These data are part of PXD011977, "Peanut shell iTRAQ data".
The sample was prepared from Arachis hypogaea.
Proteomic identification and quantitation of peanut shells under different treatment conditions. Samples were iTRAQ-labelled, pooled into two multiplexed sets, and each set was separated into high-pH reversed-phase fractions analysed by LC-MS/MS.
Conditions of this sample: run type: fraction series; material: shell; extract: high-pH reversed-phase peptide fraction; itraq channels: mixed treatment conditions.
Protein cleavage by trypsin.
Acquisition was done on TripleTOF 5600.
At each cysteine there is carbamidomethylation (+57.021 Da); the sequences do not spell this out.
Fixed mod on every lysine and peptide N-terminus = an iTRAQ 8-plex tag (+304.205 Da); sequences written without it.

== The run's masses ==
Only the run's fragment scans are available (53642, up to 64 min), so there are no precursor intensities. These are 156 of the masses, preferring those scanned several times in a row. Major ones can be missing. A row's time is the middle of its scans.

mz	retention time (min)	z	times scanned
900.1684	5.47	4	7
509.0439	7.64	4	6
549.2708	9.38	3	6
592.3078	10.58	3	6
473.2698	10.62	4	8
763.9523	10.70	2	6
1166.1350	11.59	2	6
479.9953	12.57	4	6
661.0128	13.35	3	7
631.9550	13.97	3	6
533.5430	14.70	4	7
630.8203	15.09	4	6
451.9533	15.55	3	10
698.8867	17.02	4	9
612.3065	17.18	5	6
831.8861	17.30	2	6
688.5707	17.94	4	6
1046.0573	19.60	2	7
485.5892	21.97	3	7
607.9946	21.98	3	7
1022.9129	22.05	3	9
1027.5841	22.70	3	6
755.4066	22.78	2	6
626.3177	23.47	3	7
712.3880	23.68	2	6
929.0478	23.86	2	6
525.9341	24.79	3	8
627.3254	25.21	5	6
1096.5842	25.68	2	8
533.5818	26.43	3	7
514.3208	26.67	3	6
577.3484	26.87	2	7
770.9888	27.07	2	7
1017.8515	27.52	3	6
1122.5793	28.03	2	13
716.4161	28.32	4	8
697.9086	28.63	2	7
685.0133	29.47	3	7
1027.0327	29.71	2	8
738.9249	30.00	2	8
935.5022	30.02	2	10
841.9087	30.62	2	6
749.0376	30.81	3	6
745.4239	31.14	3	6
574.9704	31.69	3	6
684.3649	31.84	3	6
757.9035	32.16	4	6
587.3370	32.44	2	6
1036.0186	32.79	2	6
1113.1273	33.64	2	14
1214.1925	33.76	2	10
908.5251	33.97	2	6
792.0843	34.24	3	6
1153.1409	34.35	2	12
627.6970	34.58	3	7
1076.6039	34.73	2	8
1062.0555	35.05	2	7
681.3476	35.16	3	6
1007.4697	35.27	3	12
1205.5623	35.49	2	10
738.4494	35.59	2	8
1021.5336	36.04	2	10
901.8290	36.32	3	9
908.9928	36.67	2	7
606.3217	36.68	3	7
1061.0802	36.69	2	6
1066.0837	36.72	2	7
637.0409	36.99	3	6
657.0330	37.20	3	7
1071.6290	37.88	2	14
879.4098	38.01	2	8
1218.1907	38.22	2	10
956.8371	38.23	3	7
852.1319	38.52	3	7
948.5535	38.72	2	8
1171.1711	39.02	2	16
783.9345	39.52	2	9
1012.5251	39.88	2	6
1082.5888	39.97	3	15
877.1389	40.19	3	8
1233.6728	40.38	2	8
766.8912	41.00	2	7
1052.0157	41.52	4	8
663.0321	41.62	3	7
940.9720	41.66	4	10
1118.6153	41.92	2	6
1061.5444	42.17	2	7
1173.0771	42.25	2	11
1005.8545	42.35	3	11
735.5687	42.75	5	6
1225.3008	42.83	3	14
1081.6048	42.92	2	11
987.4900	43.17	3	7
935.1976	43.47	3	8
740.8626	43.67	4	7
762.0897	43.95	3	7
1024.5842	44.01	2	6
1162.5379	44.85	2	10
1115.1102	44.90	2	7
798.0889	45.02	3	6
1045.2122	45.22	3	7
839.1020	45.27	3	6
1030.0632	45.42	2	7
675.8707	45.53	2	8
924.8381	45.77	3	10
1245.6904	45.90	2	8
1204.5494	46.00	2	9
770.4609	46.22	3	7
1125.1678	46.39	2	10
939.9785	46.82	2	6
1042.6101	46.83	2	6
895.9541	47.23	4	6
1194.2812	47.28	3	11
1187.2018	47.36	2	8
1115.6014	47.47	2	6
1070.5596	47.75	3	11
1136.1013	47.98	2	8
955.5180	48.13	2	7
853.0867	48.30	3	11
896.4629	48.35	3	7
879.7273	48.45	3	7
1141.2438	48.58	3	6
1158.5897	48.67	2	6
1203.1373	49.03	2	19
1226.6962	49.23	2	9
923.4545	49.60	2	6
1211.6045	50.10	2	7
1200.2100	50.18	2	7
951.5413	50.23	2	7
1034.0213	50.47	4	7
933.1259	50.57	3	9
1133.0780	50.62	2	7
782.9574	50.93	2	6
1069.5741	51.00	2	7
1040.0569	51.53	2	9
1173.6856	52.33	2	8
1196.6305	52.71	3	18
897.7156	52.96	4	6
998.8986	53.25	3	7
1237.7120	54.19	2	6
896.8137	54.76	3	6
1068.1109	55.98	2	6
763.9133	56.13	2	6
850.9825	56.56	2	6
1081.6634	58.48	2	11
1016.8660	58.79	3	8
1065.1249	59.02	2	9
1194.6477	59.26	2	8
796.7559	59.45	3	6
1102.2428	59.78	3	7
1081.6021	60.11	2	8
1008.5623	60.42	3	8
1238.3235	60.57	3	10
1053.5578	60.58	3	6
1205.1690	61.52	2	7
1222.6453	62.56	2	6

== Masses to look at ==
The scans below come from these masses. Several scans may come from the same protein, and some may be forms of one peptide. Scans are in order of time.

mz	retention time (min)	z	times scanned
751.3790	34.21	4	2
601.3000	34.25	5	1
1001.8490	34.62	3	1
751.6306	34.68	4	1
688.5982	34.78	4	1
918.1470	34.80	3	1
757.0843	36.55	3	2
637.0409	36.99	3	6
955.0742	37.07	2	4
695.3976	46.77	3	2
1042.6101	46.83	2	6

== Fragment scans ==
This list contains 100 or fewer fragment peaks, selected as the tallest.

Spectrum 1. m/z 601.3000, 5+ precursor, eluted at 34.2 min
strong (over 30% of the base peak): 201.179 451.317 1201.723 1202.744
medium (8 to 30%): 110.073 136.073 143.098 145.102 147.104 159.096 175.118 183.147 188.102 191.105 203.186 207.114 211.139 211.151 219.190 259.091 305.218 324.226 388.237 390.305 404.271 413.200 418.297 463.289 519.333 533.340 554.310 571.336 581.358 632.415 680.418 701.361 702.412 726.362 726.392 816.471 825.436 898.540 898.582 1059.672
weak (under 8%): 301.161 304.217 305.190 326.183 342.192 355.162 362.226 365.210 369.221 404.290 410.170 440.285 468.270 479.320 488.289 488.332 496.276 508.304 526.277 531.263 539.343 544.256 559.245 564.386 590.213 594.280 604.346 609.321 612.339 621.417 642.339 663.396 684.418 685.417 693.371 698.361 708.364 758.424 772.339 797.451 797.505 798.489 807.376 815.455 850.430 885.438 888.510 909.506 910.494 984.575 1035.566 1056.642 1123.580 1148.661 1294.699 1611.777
Likeliest peptide: YGSNVPLLLMNSFNTHDDTQK [90%]
Protein: UTP--glucose-1-phosphate uridylyltransferase (Ahy_A03g011249, A0A445DQ58)
Matched peaks:
imm(H) 110.073
imm(Y) 136.073
a1 440.285
y1 451.317
b1 468.270
b3 612.339
y3-17 663.396
y3 680.418
b4-18 708.364
b4 726.362
b5 825.436
y5 910.494
b7 1035.566
b8 1148.661

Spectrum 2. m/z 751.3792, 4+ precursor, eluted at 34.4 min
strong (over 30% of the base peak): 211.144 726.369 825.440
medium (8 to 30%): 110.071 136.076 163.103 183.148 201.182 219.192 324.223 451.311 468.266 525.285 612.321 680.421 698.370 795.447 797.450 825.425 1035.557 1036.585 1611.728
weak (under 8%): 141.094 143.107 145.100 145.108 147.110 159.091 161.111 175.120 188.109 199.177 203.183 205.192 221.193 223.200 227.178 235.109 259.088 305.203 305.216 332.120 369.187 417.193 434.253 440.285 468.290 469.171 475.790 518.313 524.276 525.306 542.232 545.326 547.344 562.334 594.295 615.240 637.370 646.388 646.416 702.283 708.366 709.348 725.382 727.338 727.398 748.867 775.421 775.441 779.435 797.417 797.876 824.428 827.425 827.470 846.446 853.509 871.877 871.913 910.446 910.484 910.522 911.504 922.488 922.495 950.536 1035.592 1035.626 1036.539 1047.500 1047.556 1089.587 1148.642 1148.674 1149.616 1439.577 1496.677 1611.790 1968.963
The same neutral mass as scan 1, in a different charge state and at about the same time. The peaks in common include that scan's b4, b5, b8, y1, y3 and y5.
Likeliest peptide: YGSNVPLLLMNSFNTHDDTQK [99%]
Protein: UTP--glucose-1-phosphate uridylyltransferase (Ahy_A03g011249, A0A445DQ58)
Matched peaks:
imm(H) 110.071
imm(Y) 136.076
a1 440.285
y1 451.311
THDD internal 469.171
y6^2+ 524.276
b2 525.306
b3 612.321
y3 680.421
b4-18 708.366
b4-17 709.348
b4 726.369
y10^2+ 748.867
y4 795.447
a5 797.450
b5 825.440
y5 910.484
b6 922.495
b7 1035.592
y6 1047.556
b8 1148.674

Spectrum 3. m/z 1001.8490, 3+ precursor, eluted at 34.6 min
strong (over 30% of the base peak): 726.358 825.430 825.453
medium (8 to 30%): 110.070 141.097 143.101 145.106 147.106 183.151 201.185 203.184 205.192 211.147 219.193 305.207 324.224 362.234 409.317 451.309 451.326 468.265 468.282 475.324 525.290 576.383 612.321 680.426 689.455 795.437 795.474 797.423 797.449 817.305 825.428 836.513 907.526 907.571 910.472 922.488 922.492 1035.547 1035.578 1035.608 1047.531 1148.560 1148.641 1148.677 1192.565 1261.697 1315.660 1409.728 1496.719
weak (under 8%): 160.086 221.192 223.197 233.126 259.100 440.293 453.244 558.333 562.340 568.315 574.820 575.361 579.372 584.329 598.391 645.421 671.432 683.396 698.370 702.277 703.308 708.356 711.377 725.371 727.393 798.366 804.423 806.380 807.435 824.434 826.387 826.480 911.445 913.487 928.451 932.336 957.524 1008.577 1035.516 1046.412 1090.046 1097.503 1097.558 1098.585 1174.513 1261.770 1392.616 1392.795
Against scan 2, this peptide measures about 1.04 Da heavier. The peaks in common include that scan's b3, b5, b6, b7, b8, y3, y4 and y5.
Likeliest peptide: YGSNVPLLLMN[Deamidated]SFNTHDDTQK [65%]; YGSNVPLLLMNSFN[Deamidated]THDDTQK [20%]; YGSNVPLLLMNSFNTHDDTQK via the M+1 peak [15%]
Protein: UTP--glucose-1-phosphate uridylyltransferase (Ahy_A03g011249, A0A445DQ58)
Matched peaks for the first candidate:
imm(H) 110.070
y1 451.326
b1 468.282
b2 525.290
y2-17 562.340
y2 579.372
a3 584.329
b3 612.321
y3 680.426
b4-18 708.356
y4 795.437
a5 797.449
y11^2+ 806.380
b5-18 807.435
b5 825.430
y5 910.472
b6 922.492
y13^2+ 928.451
b7 1035.578
y6 1047.531
y16^2+ 1090.046
b8 1148.677
b9 1261.770
b10 1392.795
y10 1496.719

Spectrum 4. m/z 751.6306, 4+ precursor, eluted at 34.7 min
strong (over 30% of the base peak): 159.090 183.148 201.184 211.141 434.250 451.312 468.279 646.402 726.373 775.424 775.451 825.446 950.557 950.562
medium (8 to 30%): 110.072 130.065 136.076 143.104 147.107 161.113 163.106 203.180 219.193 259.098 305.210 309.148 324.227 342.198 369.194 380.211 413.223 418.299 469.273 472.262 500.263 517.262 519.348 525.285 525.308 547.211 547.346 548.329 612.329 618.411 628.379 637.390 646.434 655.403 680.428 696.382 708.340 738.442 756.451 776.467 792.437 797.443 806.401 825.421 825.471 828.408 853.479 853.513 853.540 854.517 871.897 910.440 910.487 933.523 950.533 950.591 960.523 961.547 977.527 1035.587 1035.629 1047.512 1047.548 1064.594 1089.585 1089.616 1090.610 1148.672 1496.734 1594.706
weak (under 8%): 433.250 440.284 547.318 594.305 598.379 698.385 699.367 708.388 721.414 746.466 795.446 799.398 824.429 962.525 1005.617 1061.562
Likeliest peptide: YGSNVPLLLMNSFNTHDDTQK via the M+1 peak [45%]; YGSNVPLLLMN[Deamidated]SFNTHDDTQK [20%]; YGSNVPLLLMNSFN[Deamidated]THDDTQK [20%]
Protein: UTP--glucose-1-phosphate uridylyltransferase (Ahy_A03g011249, A0A445DQ58)
Matched peaks for the first candidate:
imm(H) 110.072
imm(Y) 136.076
a1 440.284
y1 451.312
b1 468.279
LLMN internal 472.262
b2 525.308
b3 612.329
y3 680.428
a4 698.385
b4 726.373
y4 795.446
b5 825.446
y5 910.487
b7 1035.587
y6 1047.548
y16^2+ 1089.585
b8 1148.672
y10 1496.734

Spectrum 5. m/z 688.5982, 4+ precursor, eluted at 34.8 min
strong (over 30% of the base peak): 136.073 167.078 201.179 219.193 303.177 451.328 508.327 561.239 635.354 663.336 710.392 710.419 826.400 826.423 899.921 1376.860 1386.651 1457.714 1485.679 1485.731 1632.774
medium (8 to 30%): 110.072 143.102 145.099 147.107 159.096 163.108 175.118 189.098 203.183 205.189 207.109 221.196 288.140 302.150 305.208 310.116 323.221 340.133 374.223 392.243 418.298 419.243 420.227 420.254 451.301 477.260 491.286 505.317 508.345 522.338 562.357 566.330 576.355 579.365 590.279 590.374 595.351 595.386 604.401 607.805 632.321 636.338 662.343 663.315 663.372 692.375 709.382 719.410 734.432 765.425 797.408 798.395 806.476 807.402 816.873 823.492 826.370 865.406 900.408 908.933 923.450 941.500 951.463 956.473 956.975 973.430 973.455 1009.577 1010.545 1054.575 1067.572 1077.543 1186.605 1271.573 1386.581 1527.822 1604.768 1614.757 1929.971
Likeliest peptide: DGWYPPGHGDVFPSLLNSGK [99%]
Protein: UTP--glucose-1-phosphate uridylyltransferase (Ahy_A03g011249, A0A445DQ58)
Matched peaks:
imm(H) 110.072
imm(Y) 136.073
HGD internal 310.116
a1 392.243
b2 477.260
y2 508.345
PPGHGD internal 561.239
b8^2+ 607.805
a3 635.354
b3 663.336
y4-17 692.375
b4 826.400
b13^2+ 865.406
b14-18^2+ 899.921
b14^2+ 908.933
b5 923.450
b15-18^2+ 956.473
b15-18^2+ isotope 956.975
b7 1077.543
b10 1386.651
a11 1457.714
b11 1485.731
b12-18 1614.757
b12 1632.774
b15 1929.971

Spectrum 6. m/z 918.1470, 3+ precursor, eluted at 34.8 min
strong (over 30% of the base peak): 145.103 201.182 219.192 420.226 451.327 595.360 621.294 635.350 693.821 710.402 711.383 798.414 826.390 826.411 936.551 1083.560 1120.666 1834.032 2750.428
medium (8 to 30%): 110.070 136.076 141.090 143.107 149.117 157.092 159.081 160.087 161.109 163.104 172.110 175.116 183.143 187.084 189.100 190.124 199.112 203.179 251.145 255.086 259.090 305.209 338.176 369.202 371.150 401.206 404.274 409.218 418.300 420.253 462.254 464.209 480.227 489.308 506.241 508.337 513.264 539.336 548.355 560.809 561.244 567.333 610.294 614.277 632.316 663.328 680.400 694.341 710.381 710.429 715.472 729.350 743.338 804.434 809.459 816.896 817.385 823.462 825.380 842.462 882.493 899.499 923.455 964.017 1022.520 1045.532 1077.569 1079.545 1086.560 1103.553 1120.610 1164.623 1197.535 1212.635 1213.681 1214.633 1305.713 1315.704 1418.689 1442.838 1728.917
Against scan 5, the neutral mass is about 1.06 Da heavier. Shared peaks include that scan's b3, b4, b5 and y2.
Likeliest peptide: DGWYPPGHGDVFPSLLN[Deamidated]SGK [98%]
Protein: UTP--glucose-1-phosphate uridylyltransferase (Ahy_A03g011249, A0A445DQ58)
Matched peaks:
imm(H) 110.070
imm(Y) 136.076
y1 451.327
y2 508.337
PPGHGD internal 561.244
y3 595.360
a3 635.350
b3 663.328
b10^2+ 693.821
y4 710.402
a4 798.414
b12^2+ 816.896
b4 826.411
b5 923.455
y6 936.551
y16^2+ 964.017
y17^2+ 1045.532
b17^2+ 1079.545
y8 1120.666

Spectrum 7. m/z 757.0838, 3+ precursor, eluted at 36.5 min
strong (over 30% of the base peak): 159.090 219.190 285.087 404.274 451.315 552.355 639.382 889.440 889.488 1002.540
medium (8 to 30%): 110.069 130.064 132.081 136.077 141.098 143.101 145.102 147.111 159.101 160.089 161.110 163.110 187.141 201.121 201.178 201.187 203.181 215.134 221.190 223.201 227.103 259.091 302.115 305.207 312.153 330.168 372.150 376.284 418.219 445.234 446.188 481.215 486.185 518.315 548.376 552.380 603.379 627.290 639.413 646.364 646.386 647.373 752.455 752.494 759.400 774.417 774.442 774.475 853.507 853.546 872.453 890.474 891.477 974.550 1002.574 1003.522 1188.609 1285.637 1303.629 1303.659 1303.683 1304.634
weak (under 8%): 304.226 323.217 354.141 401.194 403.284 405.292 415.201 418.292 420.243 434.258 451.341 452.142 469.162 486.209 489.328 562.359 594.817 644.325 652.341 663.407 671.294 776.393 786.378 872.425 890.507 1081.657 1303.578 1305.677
Likeliest peptide: VNQQDIWDITLSTK [99%]
Protein: beta-galactosidase (Ahy_B08g090863, A0A444Y0S2)
Matched peaks:
imm(W) 159.090
QQD internal 372.150
a1 376.284
b1 404.274
y1 451.315
b2 518.315
y2 552.355
b3 646.386
y4 752.494
b4 774.442
y5 853.546
b5-17 872.453
a6 974.550
b6 1002.540
y7 1081.657
b7 1188.609
b8-18 1285.637
b8 1303.659

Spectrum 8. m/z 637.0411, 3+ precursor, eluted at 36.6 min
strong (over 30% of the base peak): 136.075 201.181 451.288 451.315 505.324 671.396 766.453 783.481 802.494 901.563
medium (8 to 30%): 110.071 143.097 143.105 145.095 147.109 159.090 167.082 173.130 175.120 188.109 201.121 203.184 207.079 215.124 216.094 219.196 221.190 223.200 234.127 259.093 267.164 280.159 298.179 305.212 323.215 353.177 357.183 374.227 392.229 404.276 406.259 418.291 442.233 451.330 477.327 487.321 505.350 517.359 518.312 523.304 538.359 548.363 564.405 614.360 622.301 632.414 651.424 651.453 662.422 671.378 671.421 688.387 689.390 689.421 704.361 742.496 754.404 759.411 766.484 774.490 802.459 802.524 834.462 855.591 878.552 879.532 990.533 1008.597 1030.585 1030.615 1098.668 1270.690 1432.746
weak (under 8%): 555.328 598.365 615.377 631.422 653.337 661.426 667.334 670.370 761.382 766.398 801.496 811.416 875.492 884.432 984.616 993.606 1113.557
Likeliest peptide: SIPSIVELDSLK [99%]
Protein: UTP--glucose-1-phosphate uridylyltransferase (Ahy_A03g011249, A0A445DQ58)
Matched peaks:
whole tag 305.212
y1 451.315
a2 477.327
b2-18 487.321
b2 505.324
y2 564.405
y3 651.424
b4-18 671.396
b4 689.421
y4 766.453
b5 802.494
y5 879.532
b6 901.563
y6 1008.597
b7 1030.615

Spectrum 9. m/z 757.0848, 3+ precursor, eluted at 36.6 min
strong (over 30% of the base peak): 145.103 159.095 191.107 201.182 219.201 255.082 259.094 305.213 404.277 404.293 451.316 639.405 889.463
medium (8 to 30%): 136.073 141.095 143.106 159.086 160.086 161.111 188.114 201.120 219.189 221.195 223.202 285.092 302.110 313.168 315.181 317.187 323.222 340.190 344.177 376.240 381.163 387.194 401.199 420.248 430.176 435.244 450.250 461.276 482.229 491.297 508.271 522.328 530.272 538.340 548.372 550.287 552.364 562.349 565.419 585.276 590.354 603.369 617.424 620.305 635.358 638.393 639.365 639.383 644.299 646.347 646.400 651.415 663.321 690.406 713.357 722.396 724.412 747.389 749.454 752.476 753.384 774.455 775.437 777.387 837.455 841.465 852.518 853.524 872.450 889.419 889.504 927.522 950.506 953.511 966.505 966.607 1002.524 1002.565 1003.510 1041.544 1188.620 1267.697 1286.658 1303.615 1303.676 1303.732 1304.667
The same precursor as scan 7 and at about the same time. Recurring here: that scan's b1, b7, b8, y1, y2 and y4.
Likeliest peptide: VNQQDIWDITLSTK [99%]
Protein: beta-galactosidase (Ahy_B08g090863, A0A444Y0S2)
Matched peaks:
whole tag 305.213
b1 404.277
y1 451.316
y2 552.364
y3 639.405
y4 752.476
y5 853.524
b5-17 872.450
b5 889.463
y6 966.607
b6 1002.565
b7 1188.620
y8 1267.697
b8 1303.676

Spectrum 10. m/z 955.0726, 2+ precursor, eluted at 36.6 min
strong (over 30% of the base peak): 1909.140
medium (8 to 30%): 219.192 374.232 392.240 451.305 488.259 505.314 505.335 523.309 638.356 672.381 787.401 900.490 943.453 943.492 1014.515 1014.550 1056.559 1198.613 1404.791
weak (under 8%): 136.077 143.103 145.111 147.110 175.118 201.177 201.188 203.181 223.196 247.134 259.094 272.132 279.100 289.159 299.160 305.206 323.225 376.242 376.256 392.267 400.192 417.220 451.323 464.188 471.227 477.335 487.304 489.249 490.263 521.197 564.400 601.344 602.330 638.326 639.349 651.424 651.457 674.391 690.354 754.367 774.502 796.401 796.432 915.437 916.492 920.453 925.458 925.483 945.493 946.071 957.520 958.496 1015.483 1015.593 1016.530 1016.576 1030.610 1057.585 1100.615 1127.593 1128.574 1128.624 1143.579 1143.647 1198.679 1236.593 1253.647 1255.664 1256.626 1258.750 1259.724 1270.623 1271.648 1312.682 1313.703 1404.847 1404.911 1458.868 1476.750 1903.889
The same neutral mass as scan 8, at another charge and at about the same time. Shared peaks include that scan's b2, b7, y1, y2 and y3.
Likeliest peptide: SIPSIVELDSLK [90%]
Protein: UTP--glucose-1-phosphate uridylyltransferase (Ahy_A03g011249, A0A445DQ58)
Matched peaks:
b1 392.240
y1 451.323
a2 477.335
b2 505.335
y2 564.400
y3 651.424
precursor-18^2+ 946.071
b7 1030.610
y10 1404.847
precursor 1909.140

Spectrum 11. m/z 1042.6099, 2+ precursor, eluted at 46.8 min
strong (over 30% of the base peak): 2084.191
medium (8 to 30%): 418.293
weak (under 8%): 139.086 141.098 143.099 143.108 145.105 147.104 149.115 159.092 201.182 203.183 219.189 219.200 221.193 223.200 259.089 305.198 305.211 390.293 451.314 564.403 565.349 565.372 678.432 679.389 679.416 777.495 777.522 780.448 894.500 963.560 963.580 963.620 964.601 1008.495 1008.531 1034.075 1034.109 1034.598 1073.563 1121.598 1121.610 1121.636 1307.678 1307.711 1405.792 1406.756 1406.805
Likeliest peptide: IFNTNNLWVNLK [99%]
Protein: UTP--glucose-1-phosphate uridylyltransferase (Ahy_A03g011249, A0A445DQ58)
Matched peaks:
imm(W) 159.092
whole tag 305.211
a1 390.293
b1 418.293
y1 451.314
y2 564.403
b2 565.372
y3 678.432
b3 679.416
y4 777.522
b4 780.448
b5 894.500
y5 963.580
b6 1008.531
precursor-17^2+ 1034.109
b7 1121.636
b8 1307.711
y9 1405.792
b9 1406.756
precursor 2084.191

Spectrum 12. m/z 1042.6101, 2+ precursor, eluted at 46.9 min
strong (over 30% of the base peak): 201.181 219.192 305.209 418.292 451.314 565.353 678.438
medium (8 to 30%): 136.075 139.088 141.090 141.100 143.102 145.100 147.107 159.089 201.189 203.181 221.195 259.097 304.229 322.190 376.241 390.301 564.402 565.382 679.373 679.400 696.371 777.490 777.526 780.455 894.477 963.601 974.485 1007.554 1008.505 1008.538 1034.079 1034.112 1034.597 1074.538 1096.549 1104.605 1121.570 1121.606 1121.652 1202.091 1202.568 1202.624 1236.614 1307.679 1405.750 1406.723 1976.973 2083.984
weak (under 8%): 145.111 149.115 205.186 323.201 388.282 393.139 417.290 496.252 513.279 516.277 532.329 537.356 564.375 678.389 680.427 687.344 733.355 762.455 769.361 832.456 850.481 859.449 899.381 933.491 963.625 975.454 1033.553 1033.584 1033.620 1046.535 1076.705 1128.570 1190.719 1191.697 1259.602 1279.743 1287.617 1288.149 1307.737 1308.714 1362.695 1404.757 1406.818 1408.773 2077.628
The same precursor as scan 11 and at about the same time. Recurring here: that scan's b3, b4, b6, y1, y2, y3, y4 and y5.
Likeliest peptide: IFNTNNLWVNLK [99%]
Protein: UTP--glucose-1-phosphate uridylyltransferase (Ahy_A03g011249, A0A445DQ58)
Matched peaks:
imm(W) 159.089
a1 390.301
b1 418.292
y1 451.314
NLWV internal 513.279
y2 564.402
y3 678.438
b3 679.400
b4-18 762.455
y4 777.526
b4 780.455
y5 963.601
b6 1008.538
precursor-18^2+ 1033.620
precursor-17^2+ 1034.112
b7-17 1104.605
b7 1121.606
y7 1190.719

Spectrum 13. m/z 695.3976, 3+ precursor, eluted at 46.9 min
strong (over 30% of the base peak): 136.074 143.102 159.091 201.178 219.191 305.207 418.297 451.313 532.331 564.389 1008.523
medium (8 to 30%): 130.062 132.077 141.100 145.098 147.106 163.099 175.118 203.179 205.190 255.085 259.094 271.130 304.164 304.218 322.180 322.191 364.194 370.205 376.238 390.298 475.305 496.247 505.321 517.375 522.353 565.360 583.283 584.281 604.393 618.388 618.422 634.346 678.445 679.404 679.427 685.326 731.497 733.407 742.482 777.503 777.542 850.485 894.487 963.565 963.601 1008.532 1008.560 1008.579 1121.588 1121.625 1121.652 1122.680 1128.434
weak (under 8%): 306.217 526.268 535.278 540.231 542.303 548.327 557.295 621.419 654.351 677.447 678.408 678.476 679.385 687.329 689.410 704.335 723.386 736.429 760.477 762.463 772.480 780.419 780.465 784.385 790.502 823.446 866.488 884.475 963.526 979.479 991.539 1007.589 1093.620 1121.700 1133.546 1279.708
The same neutral mass as scan 11, at another charge and at about the same time. Recurring here: scan 11's b4, b5, b6, b7, y1, y2, y3 and y5.
Likeliest peptide: IFNTNNLWVNLK [99%]
Protein: UTP--glucose-1-phosphate uridylyltransferase (Ahy_A03g011249, A0A445DQ58)
Matched peaks:
imm(W) 159.091
a1 390.298
b1 418.297
y1 451.313
y2 564.389
b2 565.360
y3 678.445
b3 679.404
precursor-18^3+ 689.410
y4-17 760.477
y4 777.503
b4 780.465
b5 894.487
y5 963.601
b6 1008.532
a7 1093.620
b7 1121.625

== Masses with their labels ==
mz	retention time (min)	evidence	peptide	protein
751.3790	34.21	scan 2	YGSNVPLLLMNSFNTHDDTQK	UTP--glucose-1-phosphate uridylyltransferase (A0A445DQ58)
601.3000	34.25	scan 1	YGSNVPLLLMNSFNTHDDTQK	UTP--glucose-1-phosphate uridylyltransferase (A0A445DQ58)
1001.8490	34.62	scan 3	YGSNVPLLLMN[Deamidated]SFNTHDDTQK (modification uncertain)	UTP--glucose-1-phosphate uridylyltransferase (A0A445DQ58)
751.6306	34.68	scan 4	YGSNVPLLLMNSFNTHDDTQK via the M+1 peak (modification uncertain)	UTP--glucose-1-phosphate uridylyltransferase (A0A445DQ58)
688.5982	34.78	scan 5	DGWYPPGHGDVFPSLLNSGK	UTP--glucose-1-phosphate uridylyltransferase (A0A445DQ58)
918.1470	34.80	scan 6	DGWYPPGHGDVFPSLLN[Deamidated]SGK	UTP--glucose-1-phosphate uridylyltransferase (A0A445DQ58)
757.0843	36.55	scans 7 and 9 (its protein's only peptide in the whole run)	VNQQDIWDITLSTK	beta-galactosidase (A0A444Y0S2) (rests on one peptide)
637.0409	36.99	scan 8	SIPSIVELDSLK	UTP--glucose-1-phosphate uridylyltransferase (A0A445DQ58)
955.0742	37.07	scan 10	SIPSIVELDSLK	UTP--glucose-1-phosphate uridylyltransferase (A0A445DQ58)
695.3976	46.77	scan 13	IFNTNNLWVNLK	UTP--glucose-1-phosphate uridylyltransferase (A0A445DQ58)
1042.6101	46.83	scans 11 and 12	IFNTNNLWVNLK	UTP--glucose-1-phosphate uridylyltransferase (A0A445DQ58)

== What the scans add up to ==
- Scans 1, 2, 3, 4, 5, 6, 8, 10, 11, 12 and 13: 4 peptides of UTP--glucose-1-phosphate uridylyltransferase (Ahy_A03g011249, A0A445DQ58). These scans cover residues 131-151, 191-210, 297-308 and 418-429 of its 475 residues.